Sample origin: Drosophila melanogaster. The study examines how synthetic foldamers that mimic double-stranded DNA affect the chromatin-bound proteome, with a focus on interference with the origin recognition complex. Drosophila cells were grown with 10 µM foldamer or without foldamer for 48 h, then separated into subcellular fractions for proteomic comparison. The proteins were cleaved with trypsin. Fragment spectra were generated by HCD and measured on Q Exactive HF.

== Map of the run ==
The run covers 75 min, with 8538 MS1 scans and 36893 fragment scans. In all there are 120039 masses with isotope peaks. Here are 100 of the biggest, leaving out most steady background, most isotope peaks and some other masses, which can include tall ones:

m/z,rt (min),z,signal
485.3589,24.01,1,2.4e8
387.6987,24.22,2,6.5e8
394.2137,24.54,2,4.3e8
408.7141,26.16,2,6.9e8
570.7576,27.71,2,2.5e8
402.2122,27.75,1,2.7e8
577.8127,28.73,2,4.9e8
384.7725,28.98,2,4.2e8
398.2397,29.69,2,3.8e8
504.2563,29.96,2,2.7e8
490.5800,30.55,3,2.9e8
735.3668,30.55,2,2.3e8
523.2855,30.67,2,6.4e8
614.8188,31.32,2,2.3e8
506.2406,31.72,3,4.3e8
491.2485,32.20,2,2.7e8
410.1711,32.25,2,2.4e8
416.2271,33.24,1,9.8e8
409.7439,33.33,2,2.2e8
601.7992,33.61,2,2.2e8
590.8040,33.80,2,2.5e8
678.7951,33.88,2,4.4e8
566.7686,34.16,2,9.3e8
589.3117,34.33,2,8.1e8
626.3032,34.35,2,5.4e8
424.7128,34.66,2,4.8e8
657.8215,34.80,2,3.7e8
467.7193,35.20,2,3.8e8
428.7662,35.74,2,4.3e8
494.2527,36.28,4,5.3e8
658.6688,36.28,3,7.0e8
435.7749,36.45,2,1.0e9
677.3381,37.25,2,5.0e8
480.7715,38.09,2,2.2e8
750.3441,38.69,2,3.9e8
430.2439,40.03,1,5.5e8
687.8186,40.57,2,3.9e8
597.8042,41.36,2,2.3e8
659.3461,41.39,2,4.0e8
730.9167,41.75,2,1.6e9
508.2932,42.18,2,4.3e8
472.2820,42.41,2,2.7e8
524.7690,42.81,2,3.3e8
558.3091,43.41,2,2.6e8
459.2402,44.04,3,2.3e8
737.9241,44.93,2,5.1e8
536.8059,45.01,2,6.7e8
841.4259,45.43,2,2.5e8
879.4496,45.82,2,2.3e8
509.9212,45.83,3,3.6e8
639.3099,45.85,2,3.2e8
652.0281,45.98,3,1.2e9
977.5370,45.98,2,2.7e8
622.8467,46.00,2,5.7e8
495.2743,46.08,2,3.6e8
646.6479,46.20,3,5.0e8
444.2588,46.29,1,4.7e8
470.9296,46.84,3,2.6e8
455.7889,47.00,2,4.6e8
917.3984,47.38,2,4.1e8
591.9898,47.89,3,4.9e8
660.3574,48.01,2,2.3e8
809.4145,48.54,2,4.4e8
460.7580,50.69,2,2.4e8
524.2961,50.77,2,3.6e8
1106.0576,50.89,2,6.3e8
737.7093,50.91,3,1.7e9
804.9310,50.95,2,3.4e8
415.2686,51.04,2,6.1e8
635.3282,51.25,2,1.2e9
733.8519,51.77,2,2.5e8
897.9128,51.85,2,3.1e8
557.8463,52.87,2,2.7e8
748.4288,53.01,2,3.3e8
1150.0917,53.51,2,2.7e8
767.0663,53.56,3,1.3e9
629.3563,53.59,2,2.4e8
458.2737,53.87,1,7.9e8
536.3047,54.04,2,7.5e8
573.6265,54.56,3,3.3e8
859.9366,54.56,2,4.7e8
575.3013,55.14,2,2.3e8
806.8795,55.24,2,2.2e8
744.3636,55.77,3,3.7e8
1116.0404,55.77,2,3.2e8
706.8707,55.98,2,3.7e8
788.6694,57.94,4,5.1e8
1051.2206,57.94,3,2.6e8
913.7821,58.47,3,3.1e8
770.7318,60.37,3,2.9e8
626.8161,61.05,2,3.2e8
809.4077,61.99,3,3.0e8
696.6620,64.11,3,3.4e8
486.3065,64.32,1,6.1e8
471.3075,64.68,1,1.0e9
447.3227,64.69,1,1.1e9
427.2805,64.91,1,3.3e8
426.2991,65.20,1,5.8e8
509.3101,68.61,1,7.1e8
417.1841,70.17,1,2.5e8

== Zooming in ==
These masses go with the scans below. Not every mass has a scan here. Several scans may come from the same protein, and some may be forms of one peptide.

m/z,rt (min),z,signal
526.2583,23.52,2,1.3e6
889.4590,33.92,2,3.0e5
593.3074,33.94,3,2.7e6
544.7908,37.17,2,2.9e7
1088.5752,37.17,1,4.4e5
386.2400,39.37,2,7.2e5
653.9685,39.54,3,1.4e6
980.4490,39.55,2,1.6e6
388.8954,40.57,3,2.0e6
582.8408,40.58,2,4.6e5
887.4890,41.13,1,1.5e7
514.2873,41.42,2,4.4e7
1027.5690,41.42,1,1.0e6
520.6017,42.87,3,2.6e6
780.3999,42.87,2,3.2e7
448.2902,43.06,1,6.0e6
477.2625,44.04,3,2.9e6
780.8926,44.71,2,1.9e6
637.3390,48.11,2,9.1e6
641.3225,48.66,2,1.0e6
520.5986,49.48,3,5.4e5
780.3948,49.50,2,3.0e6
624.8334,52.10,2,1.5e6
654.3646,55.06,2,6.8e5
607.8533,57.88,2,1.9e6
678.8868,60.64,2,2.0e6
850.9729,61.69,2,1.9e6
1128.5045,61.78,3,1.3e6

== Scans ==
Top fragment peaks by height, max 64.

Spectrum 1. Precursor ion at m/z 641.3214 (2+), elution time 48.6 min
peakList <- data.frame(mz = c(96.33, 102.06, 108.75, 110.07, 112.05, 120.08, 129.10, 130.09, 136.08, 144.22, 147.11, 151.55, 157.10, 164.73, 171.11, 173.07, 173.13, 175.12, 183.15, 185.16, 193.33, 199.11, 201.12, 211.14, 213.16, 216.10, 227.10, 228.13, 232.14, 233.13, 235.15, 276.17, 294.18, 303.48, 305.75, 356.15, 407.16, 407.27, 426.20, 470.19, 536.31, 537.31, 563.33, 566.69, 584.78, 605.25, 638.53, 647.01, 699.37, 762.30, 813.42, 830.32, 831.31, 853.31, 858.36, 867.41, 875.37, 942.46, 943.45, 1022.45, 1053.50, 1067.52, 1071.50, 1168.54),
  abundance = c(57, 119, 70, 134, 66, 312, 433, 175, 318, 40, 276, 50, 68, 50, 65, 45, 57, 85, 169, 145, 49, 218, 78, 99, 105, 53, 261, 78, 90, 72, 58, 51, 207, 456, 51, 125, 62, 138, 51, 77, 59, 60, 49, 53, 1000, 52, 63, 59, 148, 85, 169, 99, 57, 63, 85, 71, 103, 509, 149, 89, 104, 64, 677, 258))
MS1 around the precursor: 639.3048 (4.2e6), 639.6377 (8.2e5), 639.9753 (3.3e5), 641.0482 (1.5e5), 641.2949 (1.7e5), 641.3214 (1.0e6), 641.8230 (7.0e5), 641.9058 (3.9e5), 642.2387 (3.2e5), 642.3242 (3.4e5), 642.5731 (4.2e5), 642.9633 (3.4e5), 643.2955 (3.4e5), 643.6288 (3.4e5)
ID: LPEENYELFK
Estimated confidence: 99%
Could also be: none close
Source protein: Rho GTPase-activating protein 68F (RhoGAP68F, Q9VTU3)
What each peak is:
102.06: Imm-E
120.08: Imm-F
129.10: y1-H2O
130.09: y1-NH3
136.08: Imm-Y
147.11: y1
183.15: a2
199.11: int(PE-CO)
211.14: b2
227.10: int(PE)
276.17: y2-H2O
294.18: y2
356.15: int(PEE)
407.16: int(ENY)
407.27: y3
470.19: int(PEEN)
536.31: y4
584.78: y9++
699.37: y5
813.42: y6
858.36: b7-NH3
875.37: b7
942.46: y7
1053.50: y8-H2O
1071.50: y8
1168.54: y9

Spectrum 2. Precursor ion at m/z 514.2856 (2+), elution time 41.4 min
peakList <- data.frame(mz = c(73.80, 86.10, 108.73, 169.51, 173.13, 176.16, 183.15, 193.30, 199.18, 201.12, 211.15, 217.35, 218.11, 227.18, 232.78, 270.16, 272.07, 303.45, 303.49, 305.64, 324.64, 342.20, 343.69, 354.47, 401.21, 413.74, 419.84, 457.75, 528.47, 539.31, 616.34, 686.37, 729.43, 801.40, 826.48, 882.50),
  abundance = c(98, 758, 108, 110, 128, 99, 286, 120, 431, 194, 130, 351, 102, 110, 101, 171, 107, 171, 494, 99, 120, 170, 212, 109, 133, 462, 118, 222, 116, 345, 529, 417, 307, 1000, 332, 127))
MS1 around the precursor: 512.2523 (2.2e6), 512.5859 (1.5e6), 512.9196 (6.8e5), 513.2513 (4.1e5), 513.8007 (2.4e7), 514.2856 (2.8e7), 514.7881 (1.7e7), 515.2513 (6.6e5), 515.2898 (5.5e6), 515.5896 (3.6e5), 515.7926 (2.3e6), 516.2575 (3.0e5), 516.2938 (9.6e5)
ID: LLDFHNIR
Estimated confidence: 90%
Could also be: none close
Source protein: Small ribosomal subunit protein eS17 (RpS17, P17704)
What each peak is:
86.10: Imm-L/I
199.18: a2
227.18: b2
270.16: y4++
342.20: b3
343.69: y5++
401.21: y6++
457.75: y7++
539.31: y4
686.37: y5
801.40: y6

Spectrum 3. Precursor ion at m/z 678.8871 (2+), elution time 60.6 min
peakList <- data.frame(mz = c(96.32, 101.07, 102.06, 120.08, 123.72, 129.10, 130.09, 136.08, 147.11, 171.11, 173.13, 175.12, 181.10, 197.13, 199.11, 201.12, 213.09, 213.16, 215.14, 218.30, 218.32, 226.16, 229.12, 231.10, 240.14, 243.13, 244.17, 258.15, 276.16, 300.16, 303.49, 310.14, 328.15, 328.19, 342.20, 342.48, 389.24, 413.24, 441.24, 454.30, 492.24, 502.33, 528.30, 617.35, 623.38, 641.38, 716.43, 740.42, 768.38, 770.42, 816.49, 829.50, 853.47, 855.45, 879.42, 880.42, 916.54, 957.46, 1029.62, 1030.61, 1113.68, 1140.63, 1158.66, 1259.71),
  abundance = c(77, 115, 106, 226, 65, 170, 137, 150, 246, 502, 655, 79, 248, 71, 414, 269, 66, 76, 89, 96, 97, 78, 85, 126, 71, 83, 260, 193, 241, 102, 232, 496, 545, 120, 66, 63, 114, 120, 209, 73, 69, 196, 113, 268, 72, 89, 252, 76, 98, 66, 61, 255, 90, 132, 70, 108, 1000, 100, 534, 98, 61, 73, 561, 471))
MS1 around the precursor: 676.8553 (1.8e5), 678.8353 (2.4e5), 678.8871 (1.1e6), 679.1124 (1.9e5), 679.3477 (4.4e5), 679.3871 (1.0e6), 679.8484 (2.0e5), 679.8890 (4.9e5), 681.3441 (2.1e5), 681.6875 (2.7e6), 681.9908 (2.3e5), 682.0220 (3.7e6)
ID: PTEISLVDLIEK
Estimated confidence: 99%
Could also be: none close
Source protein: Zinc finger CCCH domain-containing protein 15 homolog (CG8635, Q7JWR9)
What each peak is:
102.06: Imm-E
129.10: y1-H2O
130.09: y1-NH3
147.11: y1
171.11: a2
173.13: int(IS-CO)
181.10: b2-H2O
199.11: b2
201.12: int(IS)
213.09: int(TE-H2O)
213.16: int(LV)
215.14: int(EI-CO)
229.12: int(DL)
231.10: int(TE)
243.13: int(EI)
258.15: y2-H2O
276.16: y2
300.16: a3
310.14: b3-H2O
328.15: b3
328.19: int(LVD)
342.20: int(DLI)
389.24: y3
413.24: a4
441.24: b4
502.33: y4
617.35: y5
716.43: y6
740.42: b7
829.50: y7
855.45: b8
916.54: y8
1029.62: y9
1158.66: y10
1259.71: y11

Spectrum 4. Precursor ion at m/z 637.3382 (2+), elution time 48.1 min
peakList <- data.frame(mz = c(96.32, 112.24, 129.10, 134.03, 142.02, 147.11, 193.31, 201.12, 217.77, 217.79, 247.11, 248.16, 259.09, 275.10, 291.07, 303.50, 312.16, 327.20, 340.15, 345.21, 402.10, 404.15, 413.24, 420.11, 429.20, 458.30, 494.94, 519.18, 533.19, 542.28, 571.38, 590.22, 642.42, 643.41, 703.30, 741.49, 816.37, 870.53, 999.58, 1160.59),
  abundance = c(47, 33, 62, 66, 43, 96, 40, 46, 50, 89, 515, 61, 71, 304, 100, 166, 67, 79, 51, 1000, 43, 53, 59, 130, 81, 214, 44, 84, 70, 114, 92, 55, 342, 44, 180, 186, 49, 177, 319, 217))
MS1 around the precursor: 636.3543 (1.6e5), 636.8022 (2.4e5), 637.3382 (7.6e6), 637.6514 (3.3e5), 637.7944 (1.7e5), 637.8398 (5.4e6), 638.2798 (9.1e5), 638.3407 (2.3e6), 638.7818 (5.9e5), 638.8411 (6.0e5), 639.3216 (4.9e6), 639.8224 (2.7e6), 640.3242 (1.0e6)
ID: IC[+58.0055]EEVAIIPTK
Estimated confidence: 90%
Could also be: none close
Source protein: Small ribosomal subunit protein eS17 (RpS17, P17704)
What each peak is:
129.10: y1-H2O
147.11: y1
247.11: a2
248.16: y2
259.09: int(EE)
275.10: b2
291.07: int(C[+58.0055]E)
327.20: y3-H2O
345.21: y3
402.10: int(C[+58.0055]EE-H2O)
404.15: b3
413.24: int(EVAI)
420.11: int(C[+58.0055]EE)
429.20: int(EEVA)
458.30: y4
519.18: int(C[+58.0055]EEV)
533.19: b4
571.38: y5
642.42: y6
703.30: b6
741.49: y7
870.53: y8
999.58: y9
1160.59: y10

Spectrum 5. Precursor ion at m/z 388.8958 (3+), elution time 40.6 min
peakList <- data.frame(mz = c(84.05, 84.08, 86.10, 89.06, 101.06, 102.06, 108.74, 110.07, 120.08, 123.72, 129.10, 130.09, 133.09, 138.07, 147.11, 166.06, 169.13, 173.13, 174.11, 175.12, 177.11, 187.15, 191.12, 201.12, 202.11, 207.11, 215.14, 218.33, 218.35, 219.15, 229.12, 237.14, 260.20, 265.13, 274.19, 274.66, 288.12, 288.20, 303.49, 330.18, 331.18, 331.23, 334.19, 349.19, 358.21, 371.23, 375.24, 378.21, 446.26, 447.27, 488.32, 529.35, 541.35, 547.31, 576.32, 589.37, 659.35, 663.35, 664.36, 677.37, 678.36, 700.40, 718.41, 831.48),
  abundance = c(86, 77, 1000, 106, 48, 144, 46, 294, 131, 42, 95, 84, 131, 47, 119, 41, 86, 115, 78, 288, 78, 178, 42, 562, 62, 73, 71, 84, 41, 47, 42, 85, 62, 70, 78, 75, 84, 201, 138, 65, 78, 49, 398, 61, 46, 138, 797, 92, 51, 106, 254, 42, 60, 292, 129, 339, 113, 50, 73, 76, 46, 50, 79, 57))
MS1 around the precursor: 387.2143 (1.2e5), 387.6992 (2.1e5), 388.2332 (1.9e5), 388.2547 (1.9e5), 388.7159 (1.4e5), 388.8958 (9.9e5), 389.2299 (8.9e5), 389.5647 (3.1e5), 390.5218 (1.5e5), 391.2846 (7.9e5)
ID: PVHLETLSIR
Estimated confidence: 99%
Could also be: none close
Source protein: Probable small nuclear ribonucleoprotein Sm D1 (SmD1, Q9VU02)
What each peak is:
84.05: Imm-E-H2O
86.10: Imm-L/I
102.06: Imm-E
110.07: Imm-H
169.13: a2
173.13: int(LS-CO)
175.12: y1
187.15: int(TL-CO)
201.12: int(LS)
215.14: int(TL)
237.14: int(VH)
288.20: y2
330.18: b6-H2O++
334.19: b3
358.21: y3-NH3
375.24: y3
447.27: b4
488.32: y4
576.32: b5
589.37: y5
659.35: b6-H2O
677.37: b6
700.40: y6-H2O
718.41: y6
831.48: y7

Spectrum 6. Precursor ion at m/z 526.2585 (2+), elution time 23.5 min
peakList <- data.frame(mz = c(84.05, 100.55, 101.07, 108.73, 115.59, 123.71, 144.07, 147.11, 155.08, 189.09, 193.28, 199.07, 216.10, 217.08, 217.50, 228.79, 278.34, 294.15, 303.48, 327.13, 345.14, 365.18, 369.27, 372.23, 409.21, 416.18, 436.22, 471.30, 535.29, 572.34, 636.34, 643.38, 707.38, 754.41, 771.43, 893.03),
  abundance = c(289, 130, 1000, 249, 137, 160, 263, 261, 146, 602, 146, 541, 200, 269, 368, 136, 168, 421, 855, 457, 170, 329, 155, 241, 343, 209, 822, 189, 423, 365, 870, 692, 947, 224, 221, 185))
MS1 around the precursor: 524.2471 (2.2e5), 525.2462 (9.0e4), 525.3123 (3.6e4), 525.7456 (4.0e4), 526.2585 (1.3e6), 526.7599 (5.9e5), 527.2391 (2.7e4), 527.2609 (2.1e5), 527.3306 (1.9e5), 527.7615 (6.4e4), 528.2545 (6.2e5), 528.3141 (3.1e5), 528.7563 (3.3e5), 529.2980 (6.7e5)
ID: DTQATVAAM(ox)K
Estimated confidence: 99%
Could also be: none close
Source protein: Charged multivesicular body protein 5 (Vps60, Q9VVI9)
What each peak is:
84.05: Imm-Q-NH3
101.07: Imm-Q
147.11: y1
189.09: a2
199.07: b2-H2O
217.08: b2
294.15: y2
327.13: b3-H2O
345.14: b3
365.18: y3
372.23: y4-CH4SO
409.21: y8-H2O++
416.18: b4
436.22: y4
471.30: y5-CH4SO
535.29: y5
572.34: y6-CH4SO
636.34: y6
643.38: y7-CH4SO
707.38: y7

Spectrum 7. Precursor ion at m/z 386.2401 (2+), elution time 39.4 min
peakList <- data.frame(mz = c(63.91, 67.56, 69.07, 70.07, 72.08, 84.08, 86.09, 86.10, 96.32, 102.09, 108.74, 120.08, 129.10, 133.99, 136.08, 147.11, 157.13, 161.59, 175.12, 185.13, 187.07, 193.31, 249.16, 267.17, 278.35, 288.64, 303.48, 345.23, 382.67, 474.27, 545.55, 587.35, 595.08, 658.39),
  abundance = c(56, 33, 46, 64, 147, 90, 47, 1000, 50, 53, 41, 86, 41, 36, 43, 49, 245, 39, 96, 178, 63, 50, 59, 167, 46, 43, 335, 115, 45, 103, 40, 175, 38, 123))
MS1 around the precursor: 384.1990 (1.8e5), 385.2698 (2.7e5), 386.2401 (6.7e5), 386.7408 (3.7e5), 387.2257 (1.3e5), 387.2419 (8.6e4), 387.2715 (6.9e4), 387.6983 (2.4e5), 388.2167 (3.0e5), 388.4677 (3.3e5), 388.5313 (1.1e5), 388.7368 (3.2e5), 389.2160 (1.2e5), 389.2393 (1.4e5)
ID: IALEGLR
Estimated confidence: 95%
Could also be: none close
Source protein: Integrin-linked kinase (Ilk, Q9NHC7)
What each peak is:
86.10: Imm-L/I
157.13: a2
175.12: y1
185.13: b2
187.07: int(EG)
345.23: y3
474.27: y4
587.35: y5
658.39: y6

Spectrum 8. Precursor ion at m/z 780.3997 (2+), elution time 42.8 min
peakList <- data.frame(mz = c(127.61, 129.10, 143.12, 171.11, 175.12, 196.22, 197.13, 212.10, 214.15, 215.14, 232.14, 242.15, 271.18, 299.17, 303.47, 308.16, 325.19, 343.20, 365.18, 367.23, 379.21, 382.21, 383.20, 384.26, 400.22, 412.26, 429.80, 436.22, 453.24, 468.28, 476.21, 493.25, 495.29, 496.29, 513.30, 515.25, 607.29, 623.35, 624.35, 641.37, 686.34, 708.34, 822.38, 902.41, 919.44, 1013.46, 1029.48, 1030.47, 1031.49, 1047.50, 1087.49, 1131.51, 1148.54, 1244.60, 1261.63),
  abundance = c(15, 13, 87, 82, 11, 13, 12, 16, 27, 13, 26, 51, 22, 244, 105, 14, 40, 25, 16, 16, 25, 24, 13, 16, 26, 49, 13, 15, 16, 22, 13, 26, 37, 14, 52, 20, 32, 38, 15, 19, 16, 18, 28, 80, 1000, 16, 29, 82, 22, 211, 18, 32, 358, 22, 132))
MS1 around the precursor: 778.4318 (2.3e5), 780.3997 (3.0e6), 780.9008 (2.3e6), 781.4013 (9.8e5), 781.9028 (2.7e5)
ID: GLQLTQPNTNNFGR
Estimated confidence: 99%
Could also be: none close
Source protein: Small ribosomal subunit protein eS17 (RpS17, P17704)
What each peak is:
143.12: a2
171.11: b2
175.12: y1
197.13: int(LT-H2O)
212.10: int(PN)
214.15: int(LQ-CO)
215.14: int(LT)
232.14: y2
242.15: int(LQ)
271.18: a3
299.17: b3
325.19: int(QLT-H2O)
343.20: int(QLT)
379.21: y3
384.26: a4
412.26: b4
493.25: y4
495.29: b5-H2O
513.30: b5
515.25: y9-H2O++
607.29: y5
623.35: b6-H2O
641.37: b6
686.34: y12-H2O++
708.34: y6
822.38: y7
902.41: y8-NH3
919.44: y8
1029.48: y9-H2O
1030.47: y9-NH3
1047.50: y9
1131.51: y10-NH3
1148.54: y10
1244.60: y11-NH3
1261.63: y11

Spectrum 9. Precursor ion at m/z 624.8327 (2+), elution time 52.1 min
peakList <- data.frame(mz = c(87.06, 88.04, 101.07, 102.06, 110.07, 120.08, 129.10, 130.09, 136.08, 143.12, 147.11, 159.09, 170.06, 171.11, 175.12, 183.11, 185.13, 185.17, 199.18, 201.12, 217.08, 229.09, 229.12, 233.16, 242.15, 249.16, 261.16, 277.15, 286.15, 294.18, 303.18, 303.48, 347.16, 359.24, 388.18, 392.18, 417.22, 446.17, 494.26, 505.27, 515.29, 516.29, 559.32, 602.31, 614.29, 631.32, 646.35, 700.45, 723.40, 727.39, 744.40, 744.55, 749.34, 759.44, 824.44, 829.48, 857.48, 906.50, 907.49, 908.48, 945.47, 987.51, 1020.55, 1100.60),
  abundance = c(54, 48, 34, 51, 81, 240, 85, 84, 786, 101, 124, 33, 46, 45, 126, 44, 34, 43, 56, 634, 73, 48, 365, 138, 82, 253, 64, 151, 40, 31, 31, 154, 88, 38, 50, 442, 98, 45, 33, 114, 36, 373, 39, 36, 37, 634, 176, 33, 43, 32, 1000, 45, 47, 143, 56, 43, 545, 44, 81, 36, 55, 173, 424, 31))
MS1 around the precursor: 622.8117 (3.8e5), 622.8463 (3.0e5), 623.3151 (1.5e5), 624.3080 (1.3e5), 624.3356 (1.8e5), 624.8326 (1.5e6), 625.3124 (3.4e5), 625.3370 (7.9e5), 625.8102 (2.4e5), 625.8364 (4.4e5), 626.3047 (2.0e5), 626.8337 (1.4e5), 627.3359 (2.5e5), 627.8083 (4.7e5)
ID: DIYLIDVNQR
Estimated confidence: 99%
Could also be: none close
Source protein: Rho GTPase-activating protein 68F (RhoGAP68F, Q9VTU3)
What each peak is:
87.06: Imm-N
88.04: a1
101.07: Imm-Q
136.08: Imm-Y
175.12: y1
201.12: a2
229.12: b2
249.16: int(IY-CO)
277.15: int(IY)
286.15: y2-NH3
303.18: y2
392.18: b3
417.22: y3
505.27: b4
516.29: y4
614.29: y5-NH3
631.32: y5
744.40: y6
857.48: y7
1020.55: y8

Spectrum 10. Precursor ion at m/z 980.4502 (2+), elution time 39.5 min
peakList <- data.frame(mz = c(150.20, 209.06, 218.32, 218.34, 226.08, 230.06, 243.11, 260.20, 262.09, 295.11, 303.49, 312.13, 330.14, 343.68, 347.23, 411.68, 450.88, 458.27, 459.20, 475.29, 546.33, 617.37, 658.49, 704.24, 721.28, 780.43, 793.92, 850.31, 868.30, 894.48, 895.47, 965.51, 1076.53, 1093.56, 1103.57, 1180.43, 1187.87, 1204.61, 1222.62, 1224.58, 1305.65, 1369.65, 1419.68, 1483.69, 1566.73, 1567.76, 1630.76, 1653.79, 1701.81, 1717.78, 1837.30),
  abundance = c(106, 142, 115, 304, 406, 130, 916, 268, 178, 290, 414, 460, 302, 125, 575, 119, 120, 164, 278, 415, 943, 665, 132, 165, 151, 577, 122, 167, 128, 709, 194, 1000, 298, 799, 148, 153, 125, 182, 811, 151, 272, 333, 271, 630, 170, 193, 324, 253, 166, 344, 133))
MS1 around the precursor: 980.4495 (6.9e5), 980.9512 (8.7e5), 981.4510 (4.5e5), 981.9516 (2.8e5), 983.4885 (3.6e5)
ID: NQSFNM(ox)EQANYAAQSLK
Estimated confidence: 99%
Could also be: none close
Source protein: Charged multivesicular body protein 5 (Vps60, Q9VVI9)
What each peak is:
226.08: b2-NH3
243.11: b2
260.20: y2
262.09: int(NM(ox))
312.13: b3-H2O
330.14: b3
347.23: y3
458.27: y4-NH3
459.20: b4-H2O
475.29: y4
546.33: y5
617.37: y6
780.43: y7
850.31: b7-NH3
894.48: y8
965.51: y9
1076.53: y10-NH3
1093.56: y10
1204.61: y11-H2O
1222.62: y11
1305.65: y12-CH4SO
1369.65: y12
1483.69: y13
1630.76: y14
1653.79: y15-CH4SO
1717.78: y15

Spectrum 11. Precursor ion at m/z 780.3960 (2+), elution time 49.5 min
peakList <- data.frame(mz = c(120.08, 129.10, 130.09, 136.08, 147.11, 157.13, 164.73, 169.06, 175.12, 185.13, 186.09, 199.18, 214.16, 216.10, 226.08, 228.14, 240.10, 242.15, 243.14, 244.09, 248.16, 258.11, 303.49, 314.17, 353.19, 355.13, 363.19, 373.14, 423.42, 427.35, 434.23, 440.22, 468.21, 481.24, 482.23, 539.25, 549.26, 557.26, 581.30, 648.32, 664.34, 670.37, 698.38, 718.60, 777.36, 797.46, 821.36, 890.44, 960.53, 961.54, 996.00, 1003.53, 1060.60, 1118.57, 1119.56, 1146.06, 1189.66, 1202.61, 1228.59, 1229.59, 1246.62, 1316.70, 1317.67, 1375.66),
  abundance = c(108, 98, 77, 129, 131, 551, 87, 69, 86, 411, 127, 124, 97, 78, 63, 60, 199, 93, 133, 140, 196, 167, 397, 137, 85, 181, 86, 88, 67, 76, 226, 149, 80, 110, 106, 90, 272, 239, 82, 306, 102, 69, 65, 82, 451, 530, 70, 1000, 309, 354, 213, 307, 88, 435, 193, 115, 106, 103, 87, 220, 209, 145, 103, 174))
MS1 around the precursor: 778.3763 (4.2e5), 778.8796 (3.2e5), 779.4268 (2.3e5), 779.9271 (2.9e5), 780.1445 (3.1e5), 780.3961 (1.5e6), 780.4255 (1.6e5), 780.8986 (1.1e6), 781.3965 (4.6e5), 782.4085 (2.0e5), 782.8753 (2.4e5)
ID: ALEQDIIEVDADTK
Estimated confidence: 99%
Could also be: none close
Source protein: Small ribosomal subunit protein eS17 (RpS17, P17704)
What each peak is:
129.10: y1-H2O
130.09: y1-NH3
147.11: y1
157.13: a2
185.13: b2
216.10: int(QD-CO)
240.10: int(EQ-H2O)
243.14: int(LE)
244.09: int(QD)
248.16: y2
258.11: int(EQ)
314.17: b3
355.13: int(EQD-H2O)
363.19: y3
373.14: int(EQD)
434.23: y4
539.25: b5-H2O
549.26: y5
557.26: b5
648.32: y6
777.36: y7
890.44: y8
1003.53: y9
1118.57: y10
1228.59: y11-H2O
1229.59: y11-NH3
1246.62: y11
1375.66: y12

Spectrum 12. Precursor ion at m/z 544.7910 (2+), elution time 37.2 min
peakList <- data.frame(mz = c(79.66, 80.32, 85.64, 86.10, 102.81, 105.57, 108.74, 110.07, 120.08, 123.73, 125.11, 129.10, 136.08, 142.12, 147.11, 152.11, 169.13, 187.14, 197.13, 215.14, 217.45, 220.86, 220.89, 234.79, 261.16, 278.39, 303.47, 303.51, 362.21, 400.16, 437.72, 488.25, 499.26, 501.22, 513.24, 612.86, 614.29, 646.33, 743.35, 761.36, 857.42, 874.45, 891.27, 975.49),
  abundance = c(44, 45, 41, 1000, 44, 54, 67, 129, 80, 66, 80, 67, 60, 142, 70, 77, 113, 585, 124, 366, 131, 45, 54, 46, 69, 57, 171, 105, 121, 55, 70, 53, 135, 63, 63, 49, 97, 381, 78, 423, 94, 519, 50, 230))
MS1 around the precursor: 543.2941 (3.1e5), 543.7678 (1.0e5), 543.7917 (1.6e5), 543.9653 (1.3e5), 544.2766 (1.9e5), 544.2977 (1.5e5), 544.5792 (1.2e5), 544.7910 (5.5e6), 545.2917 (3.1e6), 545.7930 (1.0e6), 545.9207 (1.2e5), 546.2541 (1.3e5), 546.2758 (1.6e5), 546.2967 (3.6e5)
ID: LTLDFHTNK
Estimated confidence: 99%
Could also be: none close
Source protein: Small ribosomal subunit protein eS17 (RpS17, P17704)
What each peak is:
86.10: Imm-L/I
110.07: Imm-H
120.08: Imm-F
129.10: y1-H2O
147.11: y1
187.14: a2
197.13: b2-H2O
215.14: b2
261.16: y2
362.21: y3
400.16: int(DFH)
437.72: y7++
488.25: y8++
499.26: y4
513.24: int(LDFH)
646.33: y5
743.35: y6-H2O
761.36: y6
857.42: y7-NH3
874.45: y7
975.49: y8

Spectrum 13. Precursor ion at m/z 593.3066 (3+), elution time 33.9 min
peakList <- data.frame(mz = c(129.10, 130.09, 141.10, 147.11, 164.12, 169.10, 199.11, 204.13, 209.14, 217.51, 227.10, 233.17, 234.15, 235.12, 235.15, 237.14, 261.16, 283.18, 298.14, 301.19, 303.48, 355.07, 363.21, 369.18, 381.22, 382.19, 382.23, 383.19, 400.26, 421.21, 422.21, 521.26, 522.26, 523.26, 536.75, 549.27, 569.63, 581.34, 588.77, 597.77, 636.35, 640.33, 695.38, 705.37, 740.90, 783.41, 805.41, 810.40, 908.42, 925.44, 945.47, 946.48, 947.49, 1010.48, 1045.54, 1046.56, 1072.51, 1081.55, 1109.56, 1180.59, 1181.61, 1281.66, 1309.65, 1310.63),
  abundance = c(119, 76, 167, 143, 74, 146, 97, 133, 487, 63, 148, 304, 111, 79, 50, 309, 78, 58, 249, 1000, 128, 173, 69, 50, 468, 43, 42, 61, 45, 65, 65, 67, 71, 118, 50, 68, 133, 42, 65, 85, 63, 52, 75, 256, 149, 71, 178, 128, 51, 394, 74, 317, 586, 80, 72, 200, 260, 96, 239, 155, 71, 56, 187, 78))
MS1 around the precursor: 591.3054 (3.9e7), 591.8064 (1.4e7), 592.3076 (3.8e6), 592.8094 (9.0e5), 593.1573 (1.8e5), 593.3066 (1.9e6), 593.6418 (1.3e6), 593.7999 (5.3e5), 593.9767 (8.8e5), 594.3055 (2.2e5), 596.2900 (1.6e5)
ID: APEAPSREPGADSIVPGK
Estimated confidence: 90%
Could also be: none close
Source protein: Charged multivesicular body protein 5 (Vps60, Q9VVI9)
What each peak is:
129.10: y1-H2O
130.09: y1-NH3
141.10: a2
147.11: y1
169.10: b2
204.13: y2
283.18: y3-H2O
298.14: b3
301.19: y3
369.18: b4
400.26: y4
523.26: b11-H2O++
569.63: y17+++
705.37: y14++
740.90: y15++
805.41: y16++

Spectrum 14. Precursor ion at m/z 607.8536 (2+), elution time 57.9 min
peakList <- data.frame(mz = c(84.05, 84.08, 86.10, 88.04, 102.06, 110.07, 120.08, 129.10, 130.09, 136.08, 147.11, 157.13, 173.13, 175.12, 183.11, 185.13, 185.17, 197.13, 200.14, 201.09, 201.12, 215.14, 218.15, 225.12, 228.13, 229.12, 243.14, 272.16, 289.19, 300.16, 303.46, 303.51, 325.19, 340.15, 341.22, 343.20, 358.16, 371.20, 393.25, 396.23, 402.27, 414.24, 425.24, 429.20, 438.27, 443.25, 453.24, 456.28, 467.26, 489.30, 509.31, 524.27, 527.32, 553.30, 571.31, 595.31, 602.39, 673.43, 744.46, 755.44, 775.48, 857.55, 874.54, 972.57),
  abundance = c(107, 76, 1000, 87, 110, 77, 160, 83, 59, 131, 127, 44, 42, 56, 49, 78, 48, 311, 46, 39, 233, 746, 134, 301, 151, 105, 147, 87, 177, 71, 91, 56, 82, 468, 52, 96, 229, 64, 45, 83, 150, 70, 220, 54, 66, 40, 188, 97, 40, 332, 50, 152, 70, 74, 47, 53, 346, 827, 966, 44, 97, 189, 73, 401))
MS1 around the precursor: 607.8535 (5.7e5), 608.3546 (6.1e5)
ID: ELDLAALSLAAK
Estimated confidence: 99%
Could also be: none close
Source protein: Zinc finger CCCH domain-containing protein 15 homolog (CG8635, Q7JWR9)
What each peak is:
84.05: Imm-E-H2O
84.08: Imm-K-NH3
86.10: Imm-L/I
88.04: Imm-D
102.06: a1
129.10: y1-H2O
130.09: y1-NH3
147.11: y1
157.13: int(LA-CO)
185.13: int(LA)
200.14: y2-H2O
201.12: y2-NH3
215.14: a2
218.15: y2
225.12: b2-H2O
229.12: int(LD)
243.14: b2
272.16: y3-NH3
289.19: y3
300.16: int(DLA)
340.15: b3-H2O
343.20: int(AALS)
358.16: b3
371.20: int(DLAA)
402.27: y4
453.24: b4-H2O
489.30: y5
524.27: b5-H2O
595.31: b6-H2O
602.39: y6
673.43: y7
744.46: y8
857.55: y9
972.57: y10

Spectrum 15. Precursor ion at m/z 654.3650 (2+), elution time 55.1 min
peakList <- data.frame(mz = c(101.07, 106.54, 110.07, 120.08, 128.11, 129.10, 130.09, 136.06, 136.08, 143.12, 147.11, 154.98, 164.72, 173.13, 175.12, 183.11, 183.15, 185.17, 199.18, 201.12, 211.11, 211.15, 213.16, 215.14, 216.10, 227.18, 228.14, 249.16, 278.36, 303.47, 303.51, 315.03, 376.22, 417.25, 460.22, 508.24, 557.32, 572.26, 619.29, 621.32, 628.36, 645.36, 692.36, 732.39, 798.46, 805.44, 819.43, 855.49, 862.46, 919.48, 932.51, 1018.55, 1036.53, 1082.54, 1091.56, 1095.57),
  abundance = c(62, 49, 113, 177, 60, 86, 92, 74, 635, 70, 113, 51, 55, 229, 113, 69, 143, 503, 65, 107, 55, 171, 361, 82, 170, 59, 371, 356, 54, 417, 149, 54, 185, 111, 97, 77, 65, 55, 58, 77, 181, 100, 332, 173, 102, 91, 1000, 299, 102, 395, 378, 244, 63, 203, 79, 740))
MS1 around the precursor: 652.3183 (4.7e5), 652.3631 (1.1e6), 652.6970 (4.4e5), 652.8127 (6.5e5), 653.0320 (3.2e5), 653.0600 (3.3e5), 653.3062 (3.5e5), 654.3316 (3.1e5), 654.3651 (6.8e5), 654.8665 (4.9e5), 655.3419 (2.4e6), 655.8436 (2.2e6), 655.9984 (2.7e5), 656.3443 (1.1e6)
ID: LVYISSLDELR
Estimated confidence: 99%
Could also be: none close
Source protein: Rho GTPase-activating protein 68F (RhoGAP68F, Q9VTU3)
What each peak is:
136.08: Imm-Y
173.13: int(IS-CO)
175.12: y1
183.11: int(IS-H2O)
185.17: a2
201.12: int(IS)
213.16: b2
376.22: b3
417.25: y3
645.36: y5
732.39: y6
819.43: y7
932.51: y8
1095.57: y9
Another precursor seems to contribute: LNYGGIALM(ox)WR/2 at m/z 655.34, with b2 228.14, y3 508.24, y4 621.32, y5 692.36, y6 805.44, y7 862.46, y8 919.48, y9 1082.54

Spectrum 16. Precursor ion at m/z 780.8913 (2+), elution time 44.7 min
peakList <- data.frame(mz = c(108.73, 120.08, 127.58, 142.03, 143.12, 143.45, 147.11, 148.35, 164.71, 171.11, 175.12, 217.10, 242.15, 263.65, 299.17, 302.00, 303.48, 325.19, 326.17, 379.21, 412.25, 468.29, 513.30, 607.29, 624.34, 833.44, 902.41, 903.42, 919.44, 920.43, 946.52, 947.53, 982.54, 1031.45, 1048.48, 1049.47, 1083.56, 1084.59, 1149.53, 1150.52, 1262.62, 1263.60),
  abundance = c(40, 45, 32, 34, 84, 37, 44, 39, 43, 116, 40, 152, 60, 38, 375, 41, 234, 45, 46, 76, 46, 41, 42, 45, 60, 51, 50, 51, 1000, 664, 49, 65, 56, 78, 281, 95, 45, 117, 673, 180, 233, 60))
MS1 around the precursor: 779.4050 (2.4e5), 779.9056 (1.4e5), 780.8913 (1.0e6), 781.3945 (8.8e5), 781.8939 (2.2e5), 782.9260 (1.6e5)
Compared with scan 8, the neutral mass is about 0.98 Da heavier. Recurring here: that scan's b2, b3, b4, b5, y1, y3, y5 and y8. Shifted by that mass: that scan's y9 to 1048.48, y10 to 1149.53, y11 to 1262.62.
ID: GLQLTQ(deam)PNTNNFGR
Estimated confidence: 85%
Could also be: GLQLTQPN(deam)TNNFGR, 10%
Source protein: Small ribosomal subunit protein eS17 (RpS17, P17704)
What each peak is for the leading candidate:
120.08: Imm-F
143.12: a2
171.11: b2
175.12: y1
242.15: int(LQ)
299.17: b3
379.21: y3
412.25: b4
513.30: b5
607.29: y5
624.34: b6-H2O
902.41: y8-NH3
903.42: y8-NH3 13C
919.44: y8
1031.45: y9-NH3
1048.48: y9
1149.53: y10
1262.62: y11

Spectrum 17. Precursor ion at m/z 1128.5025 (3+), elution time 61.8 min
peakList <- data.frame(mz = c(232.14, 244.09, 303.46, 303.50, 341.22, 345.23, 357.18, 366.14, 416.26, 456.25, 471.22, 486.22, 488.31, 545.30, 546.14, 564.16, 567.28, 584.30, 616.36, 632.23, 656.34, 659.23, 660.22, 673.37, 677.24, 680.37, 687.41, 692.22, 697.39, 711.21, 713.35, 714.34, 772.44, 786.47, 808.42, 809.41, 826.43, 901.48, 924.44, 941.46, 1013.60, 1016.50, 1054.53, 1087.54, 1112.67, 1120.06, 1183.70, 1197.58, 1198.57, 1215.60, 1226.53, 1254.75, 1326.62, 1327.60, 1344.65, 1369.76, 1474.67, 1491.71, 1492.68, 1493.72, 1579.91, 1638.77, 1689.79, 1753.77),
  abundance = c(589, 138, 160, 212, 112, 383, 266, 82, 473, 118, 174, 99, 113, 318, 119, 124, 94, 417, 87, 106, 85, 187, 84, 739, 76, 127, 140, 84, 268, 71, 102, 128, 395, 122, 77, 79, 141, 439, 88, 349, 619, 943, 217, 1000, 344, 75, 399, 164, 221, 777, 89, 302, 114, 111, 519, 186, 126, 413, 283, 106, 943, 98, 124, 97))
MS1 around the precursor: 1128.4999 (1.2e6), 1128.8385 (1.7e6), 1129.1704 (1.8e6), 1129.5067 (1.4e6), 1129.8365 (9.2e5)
ID: INIDQIEDIQDDM(ox)ADM(ox)FEQADEVQEALGR
Estimated confidence: 99%
Could also be: none close
Source protein: Charged multivesicular body protein 5 (Vps60, Q9VVI9)
What each peak is:
232.14: y2
244.09: int(DQ)
341.22: b3
345.23: y3
357.18: int(IDQ)
416.26: y4
456.25: b4
471.22: int(NIDQ)
486.22: int(DQIE)
545.30: y5
567.28: b5-NH3
584.30: b5
656.34: y6-NH3
673.37: y6
680.37: b6-NH3
697.39: b6
772.44: y7
808.42: b7-H2O
809.41: b7-NH3
826.43: b7
901.48: y8
924.44: b8-NH3
941.46: b8
1016.50: y9
1054.53: b9
1087.54: y10
1197.58: y11-H2O
1198.57: y11-NH3
1215.60: y11
1326.62: y12-H2O
1327.60: y12-NH3
1344.65: y12
1474.67: y13-NH3
1491.71: y13
1638.77: y14
1689.79: y15-CH4SO
1753.77: y15

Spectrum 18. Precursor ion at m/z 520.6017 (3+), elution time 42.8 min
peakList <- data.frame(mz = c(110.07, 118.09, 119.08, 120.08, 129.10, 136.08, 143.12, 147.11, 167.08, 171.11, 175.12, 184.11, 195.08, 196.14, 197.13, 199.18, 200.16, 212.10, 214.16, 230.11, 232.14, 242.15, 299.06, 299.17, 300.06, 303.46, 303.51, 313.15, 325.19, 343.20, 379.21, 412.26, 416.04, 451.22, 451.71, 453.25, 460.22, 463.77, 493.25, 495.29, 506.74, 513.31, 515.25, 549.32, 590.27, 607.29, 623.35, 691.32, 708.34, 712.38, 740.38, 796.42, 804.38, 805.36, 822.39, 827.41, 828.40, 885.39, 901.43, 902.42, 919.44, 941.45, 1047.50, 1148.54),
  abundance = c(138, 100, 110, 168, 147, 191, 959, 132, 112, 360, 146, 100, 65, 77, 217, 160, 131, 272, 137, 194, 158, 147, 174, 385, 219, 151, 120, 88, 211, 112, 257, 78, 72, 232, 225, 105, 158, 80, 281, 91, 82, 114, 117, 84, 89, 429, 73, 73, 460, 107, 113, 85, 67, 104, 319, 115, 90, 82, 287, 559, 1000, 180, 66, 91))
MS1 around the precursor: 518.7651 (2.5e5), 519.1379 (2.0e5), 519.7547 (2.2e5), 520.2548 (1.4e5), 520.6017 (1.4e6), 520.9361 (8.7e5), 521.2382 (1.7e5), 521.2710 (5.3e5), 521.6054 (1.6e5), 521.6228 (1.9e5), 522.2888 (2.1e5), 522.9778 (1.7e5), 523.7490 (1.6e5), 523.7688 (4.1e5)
Same neutral mass as scan 8, in a different charge state and at about the same time. Shared peaks include scan 8's y3, y4, y5, y6, y7, y8, y9 and y10.
ID: GLQLTQPNTNNFGR
Estimated confidence: 99%
Could also be: none close
Source protein: Small ribosomal subunit protein eS17 (RpS17, P17704)
What each peak is:
120.08: Imm-F
143.12: a2
171.11: b2
175.12: y1
184.11: int(PN-CO)
212.10: int(PN)
214.16: int(LQ-CO)
230.11: int(TQ)
232.14: y2
242.15: int(LQ)
299.17: b3
313.15: int(PNT)
325.19: int(QLT-H2O)
343.20: int(QLT)
379.21: y3
412.26: b4
451.22: y8-H2O++
451.71: y8-NH3++
460.22: y8++
493.25: y4
495.29: b5-H2O
513.31: b5
515.25: y9-H2O++
590.27: y5-NH3
607.29: y5
623.35: b6-H2O
691.32: y6-NH3
708.34: y6
804.38: y7-H2O
805.36: y7-NH3
822.39: y7
901.43: y8-H2O
902.42: y8-NH3
919.44: y8
1047.50: y9
1148.54: y10

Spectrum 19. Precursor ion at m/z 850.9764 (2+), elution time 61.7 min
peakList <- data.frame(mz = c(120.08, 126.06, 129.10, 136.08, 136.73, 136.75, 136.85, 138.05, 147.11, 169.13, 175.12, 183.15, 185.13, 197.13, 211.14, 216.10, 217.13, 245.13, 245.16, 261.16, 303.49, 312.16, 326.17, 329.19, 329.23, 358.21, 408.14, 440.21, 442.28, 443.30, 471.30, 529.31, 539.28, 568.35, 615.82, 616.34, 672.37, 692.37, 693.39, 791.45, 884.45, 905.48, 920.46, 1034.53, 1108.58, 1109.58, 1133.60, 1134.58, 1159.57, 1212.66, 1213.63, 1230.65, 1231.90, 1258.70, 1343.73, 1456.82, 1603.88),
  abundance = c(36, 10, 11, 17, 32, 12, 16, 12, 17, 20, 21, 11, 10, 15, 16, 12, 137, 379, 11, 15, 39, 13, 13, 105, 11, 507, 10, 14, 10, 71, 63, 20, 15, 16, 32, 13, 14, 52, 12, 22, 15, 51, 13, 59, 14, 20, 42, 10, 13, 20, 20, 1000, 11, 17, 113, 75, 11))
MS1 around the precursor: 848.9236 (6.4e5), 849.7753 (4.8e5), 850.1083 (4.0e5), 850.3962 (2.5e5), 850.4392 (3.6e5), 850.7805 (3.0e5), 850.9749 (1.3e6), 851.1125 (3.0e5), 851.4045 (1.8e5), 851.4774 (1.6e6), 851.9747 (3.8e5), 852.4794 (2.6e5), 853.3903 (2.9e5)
ID: no confident match

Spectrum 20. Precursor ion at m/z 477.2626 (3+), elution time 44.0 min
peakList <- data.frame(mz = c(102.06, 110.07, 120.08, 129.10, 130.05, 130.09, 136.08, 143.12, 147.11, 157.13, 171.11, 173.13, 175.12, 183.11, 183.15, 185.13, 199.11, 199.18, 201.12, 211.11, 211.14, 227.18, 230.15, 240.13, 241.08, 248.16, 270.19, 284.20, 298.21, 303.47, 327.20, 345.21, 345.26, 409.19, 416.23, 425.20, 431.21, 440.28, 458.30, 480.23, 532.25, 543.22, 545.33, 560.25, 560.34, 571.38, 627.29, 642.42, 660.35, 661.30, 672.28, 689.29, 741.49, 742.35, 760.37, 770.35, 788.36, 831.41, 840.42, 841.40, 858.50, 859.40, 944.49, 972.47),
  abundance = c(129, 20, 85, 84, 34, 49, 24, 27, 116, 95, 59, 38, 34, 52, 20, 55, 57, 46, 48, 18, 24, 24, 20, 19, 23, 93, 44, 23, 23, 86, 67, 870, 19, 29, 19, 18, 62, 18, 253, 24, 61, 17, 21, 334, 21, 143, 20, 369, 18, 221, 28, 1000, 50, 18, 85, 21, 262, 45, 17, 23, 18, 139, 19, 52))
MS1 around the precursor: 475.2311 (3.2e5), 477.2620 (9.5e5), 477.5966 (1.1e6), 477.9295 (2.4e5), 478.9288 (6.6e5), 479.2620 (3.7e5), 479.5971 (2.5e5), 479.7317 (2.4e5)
Relative to scan 4, this peptide measures about 156.10 Da heavier. Recurring here: scan 4's y1, y2, y3, y4, y5, y6 and y7. Shifted by that mass: scan 4's b2 to 431.21 (b3 here), b3 to 560.25 (b4 here), b4 to 689.29 (b5 here), b6 to 859.40 (b7 here).
ID: RIC[+58.0055]EEVAIIPTK
Estimated confidence: 90%
Could also be: none close
Source protein: Small ribosomal subunit protein eS17 (RpS17, P17704)
What each peak is:
102.06: Imm-E
129.10: y1-H2O
130.09: y1-NH3
143.12: int(VA-CO)
147.11: y1
157.13: int(AI-CO)
171.11: int(VA)
183.15: int(IP-CO)
185.13: int(AI)
199.11: int(PT)
199.18: int(II-CO)
211.14: int(IP)
227.18: int(II)
230.15: y2-H2O
248.16: y2
270.19: b2
284.20: int(VAI)
298.21: int(AII)
327.20: y3-H2O
345.21: y3
431.21: b3
458.30: y4
532.25: a4
543.22: b4-NH3
560.25: b4
571.38: y5
642.42: y6
661.30: a5
689.29: b5
741.49: y7
760.37: a6
770.35: b6-H2O
788.36: b6
831.41: a7
859.40: b7

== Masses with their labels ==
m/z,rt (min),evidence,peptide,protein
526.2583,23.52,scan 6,DTQATVAAM(ox)K,Vps60
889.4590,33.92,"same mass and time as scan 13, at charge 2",APEAPSREPGADSIVPGK,Vps60
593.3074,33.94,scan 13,APEAPSREPGADSIVPGK,Vps60
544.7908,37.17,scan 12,LTLDFHTNK,RpS17
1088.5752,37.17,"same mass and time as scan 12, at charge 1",LTLDFHTNK,RpS17
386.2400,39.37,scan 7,IALEGLR,Ilk
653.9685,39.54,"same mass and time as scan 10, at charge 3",NQSFNM(ox)EQANYAAQSLK,Vps60
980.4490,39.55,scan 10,NQSFNM(ox)EQANYAAQSLK,Vps60
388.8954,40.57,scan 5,PVHLETLSIR,SmD1
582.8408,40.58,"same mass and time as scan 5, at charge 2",PVHLETLSIR,SmD1
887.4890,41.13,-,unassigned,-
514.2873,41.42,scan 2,LLDFHNIR,RpS17
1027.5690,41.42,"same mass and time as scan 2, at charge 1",LLDFHNIR,RpS17
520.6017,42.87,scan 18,GLQLTQPNTNNFGR,RpS17
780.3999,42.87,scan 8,GLQLTQPNTNNFGR,RpS17
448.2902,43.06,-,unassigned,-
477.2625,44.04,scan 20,RIC[+58.0055]EEVAIIPTK,RpS17
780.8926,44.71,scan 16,GLQLTQ(deam)PNTNNFGR (site uncertain),RpS17
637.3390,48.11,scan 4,IC[+58.0055]EEVAIIPTK,RpS17
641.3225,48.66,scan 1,LPEENYELFK,RhoGAP68F
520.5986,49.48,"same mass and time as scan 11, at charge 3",ALEQDIIEVDADTK,RpS17
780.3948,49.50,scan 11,ALEQDIIEVDADTK,RpS17
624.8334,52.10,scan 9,DIYLIDVNQR,RhoGAP68F
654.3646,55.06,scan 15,LVYISSLDELR,RhoGAP68F
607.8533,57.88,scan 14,ELDLAALSLAAK,CG8635
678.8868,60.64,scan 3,PTEISLVDLIEK,CG8635
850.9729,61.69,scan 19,unassigned,-
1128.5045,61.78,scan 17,INIDQIEDIQDDM(ox)ADM(ox)FEQADEVQEALGR,Vps60

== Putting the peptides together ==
- Scans 1, 9 and 15: 3 peptides of Rho GTPase-activating protein 68F (RhoGAP68F, Q9VTU3). These scans cover residues 212-222, 393-402 and 462-471 of its 476 residues.
- Scans 2, 4, 8, 11, 12, 16, 18 and 20: 6 peptides of Small ribosomal subunit protein eS17 (RpS17, P17704). These scans cover residues 24-44, 90-103 and 108-129 of its 131 residues.
- Scans 3 and 14: 2 peptides of Zinc finger CCCH domain-containing protein 15 homolog (CG8635, Q7JWR9). These scans cover residues 217-228 and 321-332 of its 404 residues.
- Scans 6, 10, 13 and 17: 4 peptides of Charged multivesicular body protein 5 (Vps60, Q9VVI9). These scans cover residues 84-110, 123-151 and 189-206 of its 226 residues.